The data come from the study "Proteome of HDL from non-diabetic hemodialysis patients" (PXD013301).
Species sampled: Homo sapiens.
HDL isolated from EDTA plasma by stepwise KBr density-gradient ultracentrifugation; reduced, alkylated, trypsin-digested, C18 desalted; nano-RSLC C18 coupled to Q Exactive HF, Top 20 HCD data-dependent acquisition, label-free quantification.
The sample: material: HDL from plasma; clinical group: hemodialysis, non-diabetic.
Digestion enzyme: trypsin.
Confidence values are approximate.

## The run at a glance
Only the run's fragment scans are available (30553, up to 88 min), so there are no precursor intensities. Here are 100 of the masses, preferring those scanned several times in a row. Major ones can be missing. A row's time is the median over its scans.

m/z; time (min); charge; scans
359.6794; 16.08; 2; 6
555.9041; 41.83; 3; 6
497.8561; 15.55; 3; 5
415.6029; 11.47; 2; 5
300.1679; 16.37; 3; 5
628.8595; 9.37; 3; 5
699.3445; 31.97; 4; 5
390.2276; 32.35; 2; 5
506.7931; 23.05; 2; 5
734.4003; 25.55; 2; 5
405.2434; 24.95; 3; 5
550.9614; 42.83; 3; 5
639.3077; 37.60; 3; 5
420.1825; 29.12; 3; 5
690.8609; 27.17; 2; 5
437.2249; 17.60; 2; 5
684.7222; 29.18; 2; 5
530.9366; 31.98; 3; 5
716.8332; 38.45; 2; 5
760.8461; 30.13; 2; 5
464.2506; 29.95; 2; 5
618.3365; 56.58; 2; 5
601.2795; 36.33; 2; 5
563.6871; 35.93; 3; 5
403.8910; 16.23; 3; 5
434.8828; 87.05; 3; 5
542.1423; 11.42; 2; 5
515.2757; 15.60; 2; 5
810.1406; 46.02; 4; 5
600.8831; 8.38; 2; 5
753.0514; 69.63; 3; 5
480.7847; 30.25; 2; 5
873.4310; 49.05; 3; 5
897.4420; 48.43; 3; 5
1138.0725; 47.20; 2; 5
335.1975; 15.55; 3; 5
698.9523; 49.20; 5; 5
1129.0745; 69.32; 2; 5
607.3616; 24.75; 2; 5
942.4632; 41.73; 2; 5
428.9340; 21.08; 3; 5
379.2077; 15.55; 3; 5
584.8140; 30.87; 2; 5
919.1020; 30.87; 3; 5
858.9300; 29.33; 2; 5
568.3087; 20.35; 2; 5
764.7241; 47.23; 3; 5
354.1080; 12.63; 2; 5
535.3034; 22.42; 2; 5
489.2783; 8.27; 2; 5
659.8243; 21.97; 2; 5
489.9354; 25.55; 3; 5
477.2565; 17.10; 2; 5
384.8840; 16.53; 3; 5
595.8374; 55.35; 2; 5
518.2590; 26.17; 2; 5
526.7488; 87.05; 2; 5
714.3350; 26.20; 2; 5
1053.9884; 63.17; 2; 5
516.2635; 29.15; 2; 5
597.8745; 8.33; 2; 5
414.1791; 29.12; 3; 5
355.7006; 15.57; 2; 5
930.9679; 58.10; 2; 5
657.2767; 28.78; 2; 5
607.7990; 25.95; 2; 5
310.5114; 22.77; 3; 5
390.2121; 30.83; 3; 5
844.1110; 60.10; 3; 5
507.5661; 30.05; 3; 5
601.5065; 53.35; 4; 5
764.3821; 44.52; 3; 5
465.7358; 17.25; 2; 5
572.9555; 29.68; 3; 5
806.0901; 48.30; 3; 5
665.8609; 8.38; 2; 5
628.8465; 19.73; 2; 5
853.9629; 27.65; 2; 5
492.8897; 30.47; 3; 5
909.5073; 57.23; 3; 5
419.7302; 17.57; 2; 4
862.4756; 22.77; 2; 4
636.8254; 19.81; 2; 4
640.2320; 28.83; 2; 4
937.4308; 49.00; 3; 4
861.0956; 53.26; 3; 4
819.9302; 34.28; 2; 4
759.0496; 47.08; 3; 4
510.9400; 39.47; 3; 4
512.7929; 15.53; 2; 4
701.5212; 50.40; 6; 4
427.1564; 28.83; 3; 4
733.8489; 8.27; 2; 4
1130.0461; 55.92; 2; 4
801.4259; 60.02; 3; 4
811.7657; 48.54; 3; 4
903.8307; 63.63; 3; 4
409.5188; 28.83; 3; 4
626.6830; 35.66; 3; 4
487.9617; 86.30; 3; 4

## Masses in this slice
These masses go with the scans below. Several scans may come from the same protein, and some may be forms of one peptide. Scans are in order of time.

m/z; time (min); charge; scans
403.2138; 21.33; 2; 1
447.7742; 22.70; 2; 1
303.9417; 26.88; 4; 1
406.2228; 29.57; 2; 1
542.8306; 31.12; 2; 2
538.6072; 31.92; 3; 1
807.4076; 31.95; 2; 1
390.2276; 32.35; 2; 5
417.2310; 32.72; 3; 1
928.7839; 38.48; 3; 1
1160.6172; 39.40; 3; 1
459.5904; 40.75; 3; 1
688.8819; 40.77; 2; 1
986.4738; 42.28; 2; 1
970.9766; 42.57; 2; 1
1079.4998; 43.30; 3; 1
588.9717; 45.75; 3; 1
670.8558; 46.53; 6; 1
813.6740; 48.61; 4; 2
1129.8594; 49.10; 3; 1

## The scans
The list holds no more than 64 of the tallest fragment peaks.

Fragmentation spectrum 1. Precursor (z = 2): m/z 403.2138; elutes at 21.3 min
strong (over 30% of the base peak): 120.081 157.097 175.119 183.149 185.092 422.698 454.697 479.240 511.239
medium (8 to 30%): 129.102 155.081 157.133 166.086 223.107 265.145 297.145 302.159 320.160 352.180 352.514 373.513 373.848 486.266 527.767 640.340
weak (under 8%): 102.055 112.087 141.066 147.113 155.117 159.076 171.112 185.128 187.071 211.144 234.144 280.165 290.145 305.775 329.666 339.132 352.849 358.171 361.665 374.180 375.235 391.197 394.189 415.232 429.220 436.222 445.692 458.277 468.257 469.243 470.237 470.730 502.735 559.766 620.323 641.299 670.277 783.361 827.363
Match: KTGQAPGF
Posterior probability: 0.95
Protein: Cytochrome c (CYCS, P62894, Bos taurus), a common contaminant
Ion assignments:
- y1, 166.086
- y2, 223.107
- y3, 320.160
- y4, 391.197
- b4, 415.232
- b5, 486.266
- b7, 640.340
- b5-H2O, 468.257
- b5-NH3, 469.243
- imm(F), 120.081

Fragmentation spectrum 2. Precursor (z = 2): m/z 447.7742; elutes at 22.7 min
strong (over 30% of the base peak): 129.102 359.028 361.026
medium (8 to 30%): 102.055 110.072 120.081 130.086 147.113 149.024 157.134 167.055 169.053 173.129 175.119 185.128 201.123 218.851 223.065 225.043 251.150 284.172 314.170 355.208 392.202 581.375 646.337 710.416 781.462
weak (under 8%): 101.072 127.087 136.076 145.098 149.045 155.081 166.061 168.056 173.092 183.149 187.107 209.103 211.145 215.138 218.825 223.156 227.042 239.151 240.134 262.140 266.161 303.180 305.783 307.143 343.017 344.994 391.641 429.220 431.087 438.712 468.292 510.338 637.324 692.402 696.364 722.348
Match: IAELLAHK
Posterior probability: 0.99
Protein: Serum paraoxonase/arylesterase 1 (PON1, P27169)
Ion assignments:
- y1, 147.113
- y2, 284.172
- y3, 355.208
- y4, 468.292
- y5, 581.375
- y6, 710.416
- y7, 781.462
- b2, 185.128
- b3, 314.170
- y1-H2O, 129.102
- y1-NH3, 130.086
- y2-H2O, 266.161
- y6-H2O, 692.402
- a2, 157.134
- imm(E), 102.055
- imm(H), 110.072

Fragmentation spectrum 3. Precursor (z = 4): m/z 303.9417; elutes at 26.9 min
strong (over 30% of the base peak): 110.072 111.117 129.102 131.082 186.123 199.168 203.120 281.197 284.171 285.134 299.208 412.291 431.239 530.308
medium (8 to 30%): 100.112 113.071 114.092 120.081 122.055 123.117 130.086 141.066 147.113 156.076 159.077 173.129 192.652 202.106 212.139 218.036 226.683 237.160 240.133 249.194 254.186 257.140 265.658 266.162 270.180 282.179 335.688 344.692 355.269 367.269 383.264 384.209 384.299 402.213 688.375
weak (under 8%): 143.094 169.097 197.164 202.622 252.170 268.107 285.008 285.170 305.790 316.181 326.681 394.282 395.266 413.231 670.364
Match: GKLLIGTVFHK
Posterior probability: 0.50
Lower-ranked matches: GKILIGTVFHK, 0.50
Protein: Serum paraoxonase/arylesterase 1 (PON1, P27169) (or a close relative)
Ion assignments for the first candidate:
- y1, 147.113
- y2, 284.171
- y3, 431.239
- y4, 530.308
- y4^2, 265.658
- y5^2, 316.181
- y6, 688.375
- y6^2, 344.692
- b2, 186.123
- b3, 299.208
- b4, 412.291
- y1-H2O, 129.102
- y1-NH3, 130.086
- y2-H2O, 266.162
- y3-H2O, 413.231
- y6-H2O, 670.364
- y6-H2O^2, 335.688
- b2-NH3, 169.097
- b3-H2O, 281.197
- b3-NH3, 282.179
- b4-H2O, 394.282
- b4-NH3, 395.266
- b5-H2O^2, 254.186
- a4, 384.299
- internal-KLL, 355.269
- imm(H), 110.072
- imm(F), 120.081

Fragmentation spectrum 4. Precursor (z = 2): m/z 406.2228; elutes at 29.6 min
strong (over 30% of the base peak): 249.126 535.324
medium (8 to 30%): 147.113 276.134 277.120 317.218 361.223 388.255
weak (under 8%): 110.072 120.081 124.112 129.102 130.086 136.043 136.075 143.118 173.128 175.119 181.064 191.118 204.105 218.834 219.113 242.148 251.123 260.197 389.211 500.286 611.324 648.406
Match: M[Dioxidation]IFAGIK
Posterior probability: 0.90
Protein: Cytochrome c (CYCS, P62894, Bos taurus), a common contaminant
Ion assignments:
- y1, 147.113
- y2, 260.197
- y3, 317.218
- y4, 388.255
- y5, 535.324
- y6, 648.406
- b2, 277.120
- y1-H2O, 129.102
- y1-NH3, 130.086
- a1, 136.043
- a2, 249.126
- internal-FA-CO, 191.118
- internal-FA, 219.113
- internal-AGI, 242.148
- internal-FAG, 276.134
- imm(F), 120.081

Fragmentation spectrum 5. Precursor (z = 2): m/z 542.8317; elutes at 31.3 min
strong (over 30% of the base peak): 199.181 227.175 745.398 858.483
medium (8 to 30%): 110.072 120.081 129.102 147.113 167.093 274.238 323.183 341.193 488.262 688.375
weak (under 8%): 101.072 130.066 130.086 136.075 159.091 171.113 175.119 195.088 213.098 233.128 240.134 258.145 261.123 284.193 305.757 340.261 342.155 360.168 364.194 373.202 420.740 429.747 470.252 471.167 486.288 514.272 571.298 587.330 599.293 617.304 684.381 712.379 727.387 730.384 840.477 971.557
Match: LLIGTVFH[Carbamidomethyl]K
Posterior probability: 0.45
Lower-ranked matches: ILIGTVFH[Carbamidomethyl]K, 0.45
Protein: Serum paraoxonase/arylesterase 1 (PON1, P27169) (or a close relative)
Ion assignments for the first candidate:
- y1, 147.113
- y2, 341.193
- y3, 488.262
- y4, 587.330
- y5, 688.375
- y6, 745.398
- y6^2, 373.202
- y7, 858.483
- y7^2, 429.747
- y8^2, 486.288
- b2, 227.175
- b3, 340.261
- y1-H2O, 129.102
- y1-NH3, 130.086
- y2-H2O, 323.183
- y3-H2O, 470.252
- y6-H2O, 727.387
- y6-H2O^2, 364.194
- y7-H2O, 840.477
- y7-H2O^2, 420.740
- a2, 199.181
- internal-IG, 171.113
- internal-GTV-H2O, 240.134
- internal-GTV, 258.145
- internal-FH[Carbamidomethyl], 342.155
- imm(H), 110.072
- imm(F), 120.081

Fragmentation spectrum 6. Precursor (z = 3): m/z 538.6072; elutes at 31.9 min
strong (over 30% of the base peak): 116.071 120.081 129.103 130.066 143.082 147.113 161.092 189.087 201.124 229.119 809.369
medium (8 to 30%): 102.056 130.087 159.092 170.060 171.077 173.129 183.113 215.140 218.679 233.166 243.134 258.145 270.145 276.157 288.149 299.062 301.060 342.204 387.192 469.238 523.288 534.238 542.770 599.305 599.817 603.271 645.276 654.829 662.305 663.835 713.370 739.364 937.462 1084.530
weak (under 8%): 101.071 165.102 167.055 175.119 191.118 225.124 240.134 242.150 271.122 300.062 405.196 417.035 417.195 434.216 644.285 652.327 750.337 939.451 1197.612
Match: STVELFKFQEEEK
Posterior probability: 0.99
Protein: Serum paraoxonase/arylesterase 1 (PON1, P27169)
Ion assignments:
- y1, 147.113
- y2, 276.157
- y3, 405.196
- y4, 534.238
- y5, 662.305
- y6, 809.369
- y7, 937.462
- y7^2, 469.238
- y8, 1084.530
- y8^2, 542.770
- y9, 1197.612
- y9^2, 599.305
- y10^2, 663.835
- y11^2, 713.370
- b2, 189.087
- b4, 417.195
- y1-H2O, 129.103
- y1-NH3, 130.087
- y2-H2O, 258.145
- y2-NH3^2, 130.066
- y3-H2O, 387.192
- y5-H2O, 644.285
- y5-NH3, 645.276
- y10-H2O^2, 654.829
- b2-H2O, 171.077
- b3-H2O, 270.145
- a2, 161.092
- internal-TV-CO, 173.129
- internal-TV-H2O, 183.113
- internal-TV, 201.124
- internal-EL-CO, 215.140
- internal-EL-H2O, 225.124
- internal-VE, 229.119
- internal-EL, 243.134
- internal-VEL, 342.204
- imm(Q), 101.071
- imm(E), 102.056
- imm(F), 120.081

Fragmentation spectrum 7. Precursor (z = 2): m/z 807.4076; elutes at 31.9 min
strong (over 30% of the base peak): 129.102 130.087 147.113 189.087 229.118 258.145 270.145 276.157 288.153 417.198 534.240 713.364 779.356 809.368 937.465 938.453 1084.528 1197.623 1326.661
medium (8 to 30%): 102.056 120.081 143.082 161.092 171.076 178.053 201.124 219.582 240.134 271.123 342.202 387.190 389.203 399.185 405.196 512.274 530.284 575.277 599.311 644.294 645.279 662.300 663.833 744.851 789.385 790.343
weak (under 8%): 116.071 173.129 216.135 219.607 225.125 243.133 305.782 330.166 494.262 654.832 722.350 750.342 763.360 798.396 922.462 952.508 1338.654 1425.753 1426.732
Same neutral mass as scan 6, in a different charge state and at about the same time. Recurring here: that scan's y5, y6, y7, y8, y9, y9^2, y10^2 and y11^2.
Match: STVELFKFQEEEK
Posterior probability: 0.99
Protein: Serum paraoxonase/arylesterase 1 (PON1, P27169)
Ion assignments:
- y1, 147.113
- y2, 276.157
- y3, 405.196
- y4, 534.240
- y5, 662.300
- y6, 809.368
- y7, 937.465
- y8, 1084.528
- y9, 1197.623
- y9^2, 599.311
- y10, 1326.661
- y10^2, 663.833
- y11^2, 713.364
- b2, 189.087
- b3, 288.153
- b4, 417.198
- b5, 530.284
- b8, 952.508
- b11, 1338.654
- y1-H2O, 129.102
- y1-NH3, 130.087
- y2-H2O, 258.145
- y3-H2O, 387.190
- y5-H2O, 644.294
- y5-NH3, 645.279
- y10-H2O^2, 654.832
- b2-H2O, 171.076
- b3-H2O, 270.145
- b4-H2O, 399.185
- b5-H2O, 512.274
- a2, 161.092
- a4, 389.203
- prec-H2O^2, 798.396
- internal-TV-CO, 173.129
- internal-TV, 201.124
- internal-EL-H2O, 225.125
- internal-VE, 229.118
- internal-EL, 243.133
- internal-TVE, 330.166
- internal-VEL, 342.202
- imm(E), 102.056
- imm(F), 120.081

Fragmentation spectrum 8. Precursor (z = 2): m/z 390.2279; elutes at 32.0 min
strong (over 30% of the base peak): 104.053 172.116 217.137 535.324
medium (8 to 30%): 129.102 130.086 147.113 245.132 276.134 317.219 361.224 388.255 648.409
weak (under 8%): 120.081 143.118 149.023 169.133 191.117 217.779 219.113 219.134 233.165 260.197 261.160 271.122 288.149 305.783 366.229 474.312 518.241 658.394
Against scan 4, this peptide measures about 31.99 Da lighter. Shared peaks include that scan's y1, y2, y3, y4, y5 and y6. Shifted by that mass: scan 4's b2 to 245.132.
Match: MIFAGIK
Posterior probability: 0.99
Protein: Cytochrome c (CYCS, P62894, Bos taurus), a common contaminant
Ion assignments:
- y1, 147.113
- y2, 260.197
- y3, 317.219
- y4, 388.255
- y5, 535.324
- y6, 648.409
- b2, 245.132
- y1-H2O, 129.102
- y1-NH3, 130.086
- a2, 217.137
- internal-FA-CO, 191.117
- internal-FA, 219.113
- internal-IF-CO, 233.165
- internal-IF, 261.160
- internal-FAG, 276.134
- imm(M), 104.053
- imm(F), 120.081

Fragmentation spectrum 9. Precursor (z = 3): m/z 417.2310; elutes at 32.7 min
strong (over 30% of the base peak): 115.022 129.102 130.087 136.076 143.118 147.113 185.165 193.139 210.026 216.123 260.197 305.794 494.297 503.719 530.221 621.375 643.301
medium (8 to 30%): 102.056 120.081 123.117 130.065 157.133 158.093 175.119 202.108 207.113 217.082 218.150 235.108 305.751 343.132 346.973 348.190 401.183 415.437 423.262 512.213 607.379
Match: EREDLIAYLK
Posterior probability: 0.99
Protein: Cytochrome c (CYCS, P62894, Bos taurus), a common contaminant
Ion assignments:
- y1, 147.113
- y2, 260.197
- y3, 423.262
- y4, 494.297
- y5, 607.379
- b4, 530.221
- b5, 643.301
- y1-H2O, 129.102
- y1-NH3, 130.087
- b4-H2O, 512.213
- a1, 102.056
- internal-AY-CO, 207.113
- internal-AY, 235.108
- internal-IAY, 348.190
- imm(Y), 136.076

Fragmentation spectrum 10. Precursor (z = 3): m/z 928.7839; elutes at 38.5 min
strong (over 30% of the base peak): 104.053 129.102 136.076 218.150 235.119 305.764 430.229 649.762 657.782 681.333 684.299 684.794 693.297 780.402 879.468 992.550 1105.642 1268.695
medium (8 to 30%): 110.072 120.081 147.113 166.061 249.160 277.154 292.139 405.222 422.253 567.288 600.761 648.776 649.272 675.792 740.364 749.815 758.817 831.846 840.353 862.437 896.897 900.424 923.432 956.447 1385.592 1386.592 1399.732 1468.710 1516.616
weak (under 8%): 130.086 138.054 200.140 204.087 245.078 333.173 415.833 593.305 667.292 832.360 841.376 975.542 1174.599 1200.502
Match: PHGISTFTDEDNAMYLLVVNHPDAK
Posterior probability: 0.99
Protein: Serum paraoxonase/arylesterase 1 (PON1, P27169)
Ion assignments:
- y1, 147.113
- y2, 218.150
- y3, 333.173
- y4, 430.229
- y5, 567.288
- y6, 681.333
- y7, 780.402
- y8, 879.468
- y9, 992.550
- y10, 1105.642
- y11, 1268.695
- y12, 1399.732
- b2, 235.119
- b3, 292.139
- b4, 405.222
- b6, 593.305
- b7, 740.364
- b9, 956.447
- b11, 1200.502
- b11^2, 600.761
- b12^2, 657.782
- b13, 1385.592
- b13^2, 693.297
- b14, 1516.616
- b14^2, 758.817
- b15^2, 840.353
- b16^2, 896.897
- y1-H2O, 129.102
- y1-NH3, 130.086
- y2-H2O, 200.140
- y8-NH3, 862.437
- b12-H2O^2, 648.776
- b12-NH3^2, 649.272
- b13-H2O^2, 684.299
- b13-NH3^2, 684.794
- b14-H2O^2, 749.815
- b15-NH3^2, 831.846
- internal-DE, 245.078
- internal-YL-CO, 249.160
- internal-YL, 277.154
- imm(M), 104.053
- imm(H), 110.072
- imm(F), 120.081
- imm(Y), 136.076
- b13+i, 1386.592

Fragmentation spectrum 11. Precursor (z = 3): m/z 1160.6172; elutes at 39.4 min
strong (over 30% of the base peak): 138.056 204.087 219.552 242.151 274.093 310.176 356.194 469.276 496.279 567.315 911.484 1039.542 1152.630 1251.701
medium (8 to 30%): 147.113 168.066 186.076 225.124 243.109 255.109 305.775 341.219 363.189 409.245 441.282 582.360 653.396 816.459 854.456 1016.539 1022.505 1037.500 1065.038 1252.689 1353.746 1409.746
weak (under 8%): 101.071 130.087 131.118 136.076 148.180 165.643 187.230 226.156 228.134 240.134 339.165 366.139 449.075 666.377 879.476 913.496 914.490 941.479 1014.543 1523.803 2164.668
Match: IQNILTEEPKVTQVYAENGTVLQGSTVASVYK
Posterior probability: 0.99
Protein: Serum paraoxonase/arylesterase 1 (PON1, P27169)
Ion assignments:
- y1, 147.113
- y2, 310.176
- y3, 409.245
- y4, 496.279
- y5, 567.315
- y6, 666.377
- y8, 854.456
- y9, 911.484
- y10, 1039.542
- y11, 1152.630
- y12, 1251.701
- y14, 1409.746
- y15, 1523.803
- b2, 242.151
- b3, 356.194
- b4, 469.276
- b5, 582.360
- b8, 941.479
- b16^2, 914.490
- y1-NH3, 130.087
- y10-NH3, 1022.505
- b2-NH3, 225.124
- b3-NH3, 339.165
- a4, 441.282
- a8, 913.496
- internal-PK, 226.156
- internal-NI, 228.134
- internal-QN, 243.109
- internal-NIL, 341.219
- internal-PKVTQV, 653.396
- imm(Q), 101.071
- imm(Y), 136.076

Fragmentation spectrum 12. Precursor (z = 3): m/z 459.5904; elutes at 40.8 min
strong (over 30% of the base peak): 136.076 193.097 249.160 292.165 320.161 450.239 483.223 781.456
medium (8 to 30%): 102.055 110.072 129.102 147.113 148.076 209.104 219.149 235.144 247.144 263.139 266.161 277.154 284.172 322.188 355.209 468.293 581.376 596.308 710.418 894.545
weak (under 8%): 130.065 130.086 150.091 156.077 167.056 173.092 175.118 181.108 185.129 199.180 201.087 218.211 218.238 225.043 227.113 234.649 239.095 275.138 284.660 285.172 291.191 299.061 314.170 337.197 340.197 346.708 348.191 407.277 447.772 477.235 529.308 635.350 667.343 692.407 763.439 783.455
Relative to scan 2, the neutral mass is about 482.22 Da heavier. The peaks in common include that scan's y1, y2, y3, y4, y5, y6 and y7. Moved by the same mass: scan 2's b2 to 667.343 (b5 here).
Match: [Carbamidomethyl]-YVYIAELLAHK
Posterior probability: 0.75
Lower-ranked matches: none of these, 0.25
Protein: Serum paraoxonase/arylesterase 1 (PON1, P27169), if the peptide is right
Ion assignments:
- y1, 147.113
- y2, 284.172
- y3, 355.209
- y4, 468.293
- y4^2, 234.649
- y5, 581.376
- y5^2, 291.191
- y6, 710.418
- y7, 781.456
- y8, 894.545
- y8^2, 447.772
- y9^2, 529.308
- b2, 320.161
- b3, 483.223
- b4, 596.308
- b5, 667.343
- y1-H2O, 129.102
- y1-NH3, 130.086
- y2-H2O, 266.161
- y3-H2O, 337.197
- y6-H2O, 692.407
- y6-H2O^2, 346.708
- y7-H2O, 763.439
- a1, 193.097
- a2, 292.165
- internal-AE-CO, 173.092
- internal-AH-CO, 181.108
- internal-IA, 185.129
- internal-AE, 201.087
- internal-AH, 209.104
- internal-VY-CO, 235.144
- internal-YI-CO, 249.160
- internal-VY, 263.139
- internal-YI, 277.154
- internal-IAE, 314.170
- internal-LAH, 322.188
- internal-YIA, 348.191
- internal-YIAE, 477.235
- imm(E), 102.055
- imm(H), 110.072
- imm(Y), 136.076

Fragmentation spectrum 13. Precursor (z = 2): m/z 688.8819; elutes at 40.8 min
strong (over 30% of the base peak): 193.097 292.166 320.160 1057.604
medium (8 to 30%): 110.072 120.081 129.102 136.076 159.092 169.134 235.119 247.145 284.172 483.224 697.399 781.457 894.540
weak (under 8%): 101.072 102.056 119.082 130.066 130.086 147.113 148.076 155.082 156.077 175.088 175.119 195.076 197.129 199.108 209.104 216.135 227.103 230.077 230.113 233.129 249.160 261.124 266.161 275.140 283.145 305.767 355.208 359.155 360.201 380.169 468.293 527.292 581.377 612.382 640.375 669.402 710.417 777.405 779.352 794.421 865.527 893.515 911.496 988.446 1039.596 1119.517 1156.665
Compared with scan 2, the neutral mass is about 482.22 Da heavier. The peaks in common include that scan's y1, y2, y3, y4, y5, y6 and y7.
Match: [Carbamidomethyl]-YVYIAELLAHK
Posterior probability: 0.80
Lower-ranked matches: none of these, 0.20
Protein: Serum paraoxonase/arylesterase 1 (PON1, P27169), if the peptide is right
Ion assignments:
- y1, 147.113
- y2, 284.172
- y3, 355.208
- y4, 468.293
- y5, 581.377
- y6, 710.417
- y7, 781.457
- y8, 894.540
- y9, 1057.604
- y10, 1156.665
- b2, 320.160
- b3, 483.224
- y1-H2O, 129.102
- y1-NH3, 130.086
- y2-H2O, 266.161
- y9-H2O, 1039.596
- a1, 193.097
- a2, 292.166
- internal-AH, 209.104
- imm(E), 102.056
- imm(H), 110.072
- imm(Y), 136.076

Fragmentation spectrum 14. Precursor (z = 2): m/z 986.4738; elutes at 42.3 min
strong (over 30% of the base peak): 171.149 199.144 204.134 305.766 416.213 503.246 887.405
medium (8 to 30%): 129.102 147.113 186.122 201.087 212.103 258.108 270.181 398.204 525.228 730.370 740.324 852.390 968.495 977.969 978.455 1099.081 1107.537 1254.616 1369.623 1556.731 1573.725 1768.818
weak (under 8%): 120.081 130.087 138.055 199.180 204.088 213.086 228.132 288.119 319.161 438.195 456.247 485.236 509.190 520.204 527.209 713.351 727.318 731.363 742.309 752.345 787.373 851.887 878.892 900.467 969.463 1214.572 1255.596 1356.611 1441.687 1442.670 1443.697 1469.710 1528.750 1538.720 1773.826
Match: VVAEGFDFANGINISPDGK, carrying a sodium ion in place of a proton (+21.982 Da) at an undetermined site
Posterior probability: 0.90
Protein: Serum paraoxonase/arylesterase 1 (PON1, P27169)
Ion assignments:
- y1, 147.113
- y2, 204.134
- y3, 319.161
- y4, 416.213
- y5, 503.246
- y7, 730.370
- y9, 900.467
- y13, 1369.623
- y15, 1573.725
- y15^2, 787.373
- y16^2, 851.887
- y17, 1773.826
- b2, 199.144
- b3, 270.181
- b5, 456.247
- b7, 740.324
- b13, 1356.611
- b14, 1469.710
- b15, 1556.731
- b17, 1768.818
- y1-H2O, 129.102
- y1-NH3, 130.087
- y2-H2O, 186.122
- y4-H2O, 398.204
- y5-H2O, 485.236
- y7-NH3, 713.351
- y17-NH3^2, 878.892
- b15-H2O, 1538.720
- a2, 171.149
- prec-NH3^2, 977.969
- internal-AE, 201.087
- internal-PD, 213.086
- internal-AEG, 258.108
- imm(F), 120.081

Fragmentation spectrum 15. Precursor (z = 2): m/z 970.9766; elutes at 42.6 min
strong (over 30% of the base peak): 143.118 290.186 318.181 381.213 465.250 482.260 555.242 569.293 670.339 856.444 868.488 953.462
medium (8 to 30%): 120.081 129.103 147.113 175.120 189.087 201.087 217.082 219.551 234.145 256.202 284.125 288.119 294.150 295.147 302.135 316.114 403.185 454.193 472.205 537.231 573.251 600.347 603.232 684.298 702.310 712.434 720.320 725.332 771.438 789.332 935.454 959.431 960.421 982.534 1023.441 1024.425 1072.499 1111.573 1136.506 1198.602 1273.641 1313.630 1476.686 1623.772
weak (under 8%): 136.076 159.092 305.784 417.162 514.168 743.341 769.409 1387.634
Match: [Carbamidomethyl]-IFFYDSENPPASEVLR
Posterior probability: 0.65
Lower-ranked matches: none of these, 0.35
Protein: Serum paraoxonase/arylesterase 1 (PON1, P27169), if the peptide is right
Ion assignments:
- y1, 175.120
- y7, 771.438
- y8, 868.488
- y9, 982.534
- y10, 1111.573
- y11, 1198.602
- y12, 1313.630
- y13, 1476.686
- y14, 1623.772
- b2, 318.181
- b3, 465.250
- b5, 743.341
- b5-H2O, 725.332
- a1, 143.118
- a2, 290.186
- internal-ASE, 288.119
- imm(F), 120.081
- imm(Y), 136.076

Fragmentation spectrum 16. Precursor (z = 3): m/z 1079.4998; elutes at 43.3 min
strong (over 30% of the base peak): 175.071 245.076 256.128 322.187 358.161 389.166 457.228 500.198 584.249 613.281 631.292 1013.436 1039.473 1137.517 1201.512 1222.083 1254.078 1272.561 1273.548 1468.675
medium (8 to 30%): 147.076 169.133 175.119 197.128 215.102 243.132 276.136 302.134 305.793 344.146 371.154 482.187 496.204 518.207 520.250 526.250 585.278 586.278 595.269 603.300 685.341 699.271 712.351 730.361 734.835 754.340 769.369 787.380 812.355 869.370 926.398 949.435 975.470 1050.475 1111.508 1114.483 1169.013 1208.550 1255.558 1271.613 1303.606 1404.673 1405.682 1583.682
Match: SSVDELVGIDYSLM[Oxidation]KDPVASTSNLDM[Oxidation]DFR
Posterior probability: 0.99
Protein: Phospholipid transfer protein (PLTP, P55058)
Ion assignments:
- y1, 175.119
- y2, 322.187
- y4, 584.249
- y5, 699.271
- y6, 812.355
- y7, 926.398
- y8, 1013.436
- y9, 1114.483
- y10, 1201.512
- y11, 1272.561
- y13, 1468.675
- y13^2, 734.835
- y14, 1583.682
- y19^2, 1111.508
- y20^2, 1169.013
- y22^2, 1254.078
- y23^2, 1303.606
- b2, 175.071
- b4, 389.166
- b5, 518.207
- b6, 631.292
- b7, 730.361
- b8, 787.380
- y4-CH4SO, 520.250
- y8-CH4SO, 949.435
- y10-CH4SO, 1137.517
- y11-CH4SO, 1208.550
- y13-CH4SO, 1404.673
- y23-CH4SO^2, 1271.613
- b3-H2O, 256.128
- b4-H2O, 371.154
- b5-H2O, 500.198
- b6-H2O, 613.281
- b7-H2O, 712.351
- b8-H2O, 769.369
- a2, 147.076
- a6, 603.300
- internal-PV-CO, 169.133
- internal-PV, 197.128
- internal-VD, 215.102
- internal-EL, 243.132
- internal-DE, 245.076
- internal-M[Oxidation]K, 276.136
- internal-SVD, 302.134
- internal-VDE, 344.146
- internal-DEL, 358.161
- internal-VDEL, 457.228
- y13-CH4SO+i, 1405.682

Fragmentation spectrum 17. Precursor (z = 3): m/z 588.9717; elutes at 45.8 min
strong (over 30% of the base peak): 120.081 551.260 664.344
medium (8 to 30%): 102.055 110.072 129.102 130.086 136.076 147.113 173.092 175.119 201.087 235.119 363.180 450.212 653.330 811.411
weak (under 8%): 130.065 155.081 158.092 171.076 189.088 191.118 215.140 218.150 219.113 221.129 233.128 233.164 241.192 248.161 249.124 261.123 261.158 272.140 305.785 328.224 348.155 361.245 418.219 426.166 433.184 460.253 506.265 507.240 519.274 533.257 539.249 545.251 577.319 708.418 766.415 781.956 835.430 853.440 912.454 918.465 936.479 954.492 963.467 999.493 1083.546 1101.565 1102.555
Match: KVYDFLSTFITSGMR
Posterior probability: 0.99
Protein: Phospholipid transfer protein (PLTP, P55058)
Ion assignments:
- y1, 175.119
- y3, 363.180
- y4, 450.212
- y5, 551.260
- y6, 664.344
- y7, 811.411
- y8, 912.454
- y9, 999.493
- b4, 506.265
- b5, 653.330
- b6, 766.415
- b7, 853.440
- b8, 954.492
- b9, 1101.565
- y1-NH3, 158.092
- y4-NH3, 433.184
- b7-H2O, 835.430
- b7-H2O^2, 418.219
- b8-H2O, 936.479
- b9-H2O, 1083.546
- internal-ST-H2O, 171.076
- internal-ST, 189.088
- internal-IT, 215.140
- internal-TF-CO, 221.129
- internal-FL-CO, 233.164
- internal-TF, 249.124
- internal-FL, 261.158
- internal-YDF, 426.166
- internal-YDFL, 539.249
- imm(F), 120.081
- imm(Y), 136.076

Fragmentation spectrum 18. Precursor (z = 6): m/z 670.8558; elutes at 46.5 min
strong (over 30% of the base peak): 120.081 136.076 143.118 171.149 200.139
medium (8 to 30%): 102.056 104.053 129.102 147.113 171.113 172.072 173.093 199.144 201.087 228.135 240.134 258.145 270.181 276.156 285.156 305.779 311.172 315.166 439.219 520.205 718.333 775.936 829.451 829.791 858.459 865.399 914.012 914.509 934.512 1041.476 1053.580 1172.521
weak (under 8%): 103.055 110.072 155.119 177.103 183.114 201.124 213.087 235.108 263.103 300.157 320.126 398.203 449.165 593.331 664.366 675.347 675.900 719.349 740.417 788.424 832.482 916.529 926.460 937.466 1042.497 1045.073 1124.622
Relative to scan 14, this peptide measures about 2048.16 Da heavier. The peaks in common include scan 14's b2, b3 and y1.
Match: VVAEGFDFANGINISPDGKYVYIAELLAHKIHVYEK
Posterior probability: 0.99
Protein: Serum paraoxonase/arylesterase 1 (PON1, P27169)
Ion assignments:
- y1, 147.113
- y2, 276.156
- y3, 439.219
- y5, 675.347
- y6, 788.424
- y7, 916.529
- y8, 1053.580
- y9, 1124.622
- y11^2, 675.900
- y12^2, 740.417
- y13^2, 775.936
- y14^2, 832.482
- y15^2, 914.012
- y17^2, 1045.073
- y21^3, 829.451
- y22^3, 858.459
- b2, 199.144
- b3, 270.181
- b7, 718.333
- b8, 865.399
- y1-H2O, 129.102
- y2-H2O, 258.145
- a2, 171.149
- internal-VA-CO, 143.118
- internal-VA, 171.113
- internal-NG, 172.072
- internal-AE-CO, 173.093
- internal-IS-H2O, 183.114
- internal-IN-CO, 200.139
- internal-AE, 201.087
- internal-IS, 201.124
- internal-PD, 213.087
- internal-IN, 228.135
- internal-FD-CO, 235.108
- internal-FD, 263.103
- internal-NGI, 285.156
- internal-VAE, 300.157
- internal-NIS, 315.166
- internal-GFD, 320.126
- internal-PDGK, 398.203
- internal-EGFD, 449.165
- imm(E), 102.056
- imm(H), 110.072
- imm(F), 120.081
- imm(Y), 136.076
- y21^3+i, 829.791
- y15^2+i, 914.509

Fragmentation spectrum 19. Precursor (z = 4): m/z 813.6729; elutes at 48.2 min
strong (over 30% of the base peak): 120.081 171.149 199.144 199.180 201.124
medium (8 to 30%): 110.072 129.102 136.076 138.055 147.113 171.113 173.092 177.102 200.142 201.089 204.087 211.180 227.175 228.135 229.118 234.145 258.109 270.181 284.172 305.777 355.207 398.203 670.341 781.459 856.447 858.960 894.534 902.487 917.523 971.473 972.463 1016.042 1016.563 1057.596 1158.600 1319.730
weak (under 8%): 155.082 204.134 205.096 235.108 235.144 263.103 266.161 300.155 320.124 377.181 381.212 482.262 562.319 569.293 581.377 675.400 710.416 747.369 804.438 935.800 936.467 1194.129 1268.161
Relative to scan 18, the neutral mass is about 768.43 Da lighter. The peaks in common include that scan's b2, b3 and y1.
Match: VVAEGFDFAN[Deamidated]GINISPDGKYVYIAELLAHK
Posterior probability: 0.95
Protein: Serum paraoxonase/arylesterase 1 (PON1, P27169)
Ion assignments:
- y1, 147.113
- y2, 284.172
- y3, 355.207
- y5, 581.377
- y6, 710.416
- y7, 781.459
- y8, 894.534
- y9, 1057.596
- y11, 1319.730
- y15^2, 858.960
- y16^2, 902.487
- y18^2, 1016.042
- y21^2, 1158.600
- y22^2, 1194.129
- b2, 199.144
- b3, 270.181
- y1-H2O, 129.102
- y2-H2O, 266.161
- b4-H2O, 381.212
- a2, 171.149
- internal-VA, 171.113
- internal-GF-CO, 177.102
- internal-LL-CO, 199.180
- internal-IS, 201.124
- internal-GF, 205.096
- internal-LL, 227.175
- internal-IN, 228.135
- internal-FD-CO, 235.108
- internal-AEG, 258.109
- internal-FD, 263.103
- internal-VAE, 300.155
- internal-GFD, 320.124
- internal-PDGK, 398.203
- imm(H), 110.072
- imm(F), 120.081
- imm(Y), 136.076

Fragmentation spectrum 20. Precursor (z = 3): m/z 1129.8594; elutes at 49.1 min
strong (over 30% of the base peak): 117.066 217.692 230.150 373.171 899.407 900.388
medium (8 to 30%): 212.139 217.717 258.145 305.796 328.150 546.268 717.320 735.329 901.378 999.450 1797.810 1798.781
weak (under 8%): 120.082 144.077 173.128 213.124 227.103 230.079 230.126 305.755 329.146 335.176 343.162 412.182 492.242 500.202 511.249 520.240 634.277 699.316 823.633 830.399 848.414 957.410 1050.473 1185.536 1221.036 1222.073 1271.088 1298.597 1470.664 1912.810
Match: [Carbamidomethyl]-SLDFNTLVDNISVDPETGDLWVGC[Carbamidomethyl]HPNGMK
Posterior probability: 0.70
Lower-ranked matches: none of these, 0.30
Protein: Serum paraoxonase/arylesterase 1 (PON1, P27169), if the peptide is right
Ion assignments:
- y3, 335.176
- y5, 546.268
- y8, 900.388
- y9, 999.450
- y10, 1185.536
- y11, 1298.597
- y13, 1470.664
- y16, 1797.810
- y16^2, 899.407
- y17, 1912.810
- y22^2, 1221.036
- b2, 258.145
- b3, 373.171
- b4, 520.240
- b5, 634.277
- b6, 735.329
- b7, 848.414
- b6-H2O, 717.320
- b7-H2O, 830.399
- a1, 117.066
- a2, 230.150
- a4, 492.242
- internal-PE, 227.103
- internal-DN, 230.079
- internal-PET, 328.150
- internal-VDN, 329.146
- internal-DNI, 343.162
- internal-PETGD, 500.202
- imm(F), 120.082

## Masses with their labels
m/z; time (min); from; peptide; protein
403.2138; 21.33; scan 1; KTGQAPGF; CYCS of Bos taurus, a contaminant
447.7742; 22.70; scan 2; IAELLAHK; PON1
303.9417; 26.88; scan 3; GKLLIGTVFHK (I or L uncertain); PON1 (or a close relative)
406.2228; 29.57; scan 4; M[Dioxidation]IFAGIK; CYCS of Bos taurus, a contaminant
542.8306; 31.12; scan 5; LLIGTVFH[Carbamidomethyl]K (I or L uncertain); PON1 (or a close relative)
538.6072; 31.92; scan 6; STVELFKFQEEEK; PON1
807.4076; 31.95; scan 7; STVELFKFQEEEK; PON1
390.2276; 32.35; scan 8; MIFAGIK; CYCS of Bos taurus, a contaminant
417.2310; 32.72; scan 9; EREDLIAYLK; CYCS of Bos taurus, a contaminant
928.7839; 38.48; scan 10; PHGISTFTDEDNAMYLLVVNHPDAK; PON1
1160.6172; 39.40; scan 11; IQNILTEEPKVTQVYAENGTVLQGSTVASVYK; PON1
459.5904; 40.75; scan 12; [Carbamidomethyl]-YVYIAELLAHK (uncertain); PON1, if the peptide is right
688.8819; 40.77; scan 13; [Carbamidomethyl]-YVYIAELLAHK (uncertain); PON1, if the peptide is right
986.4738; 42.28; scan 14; VVAEGFDFANGINISPDGK with a sodium ion in place of a proton (+21.982 Da) (unlocalised); PON1
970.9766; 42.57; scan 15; [Carbamidomethyl]-IFFYDSENPPASEVLR (uncertain); PON1, if the peptide is right
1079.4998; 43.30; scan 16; SSVDELVGIDYSLM[Oxidation]KDPVASTSNLDM[Oxidation]DFR; PLTP
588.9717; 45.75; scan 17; KVYDFLSTFITSGMR; PLTP
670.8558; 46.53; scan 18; VVAEGFDFANGINISPDGKYVYIAELLAHKIHVYEK; PON1
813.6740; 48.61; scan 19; VVAEGFDFAN[Deamidated]GINISPDGKYVYIAELLAHK; PON1
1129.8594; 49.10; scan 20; [Carbamidomethyl]-SLDFNTLVDNISVDPETGDLWVGC[Carbamidomethyl]HPNGMK (uncertain); PON1, if the peptide is right

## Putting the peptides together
- Scans 1, 4, 8 and 9: 3 peptides of Cytochrome c (CYCS, P62894, Bos taurus), a common contaminant. These scans cover residues 40-47, 81-87 and 91-100 of its 105 residues.
- Scans 2, 3, 5, 6, 7, 10, 11, 14, 18 and 19: 9 peptides of Serum paraoxonase/arylesterase 1 (PON1, P27169). These scans cover residues 114-151, 215-250 and 307-349 of its 355 residues. 2 of the peptides could also come from a close relative. Scans 12, 13, 15 and 20 may belong here too.
- Scans 16 and 17: 2 peptides of Phospholipid transfer protein (PLTP, P55058). These scans cover residues 163-177 and 207-235 of its 493 residues.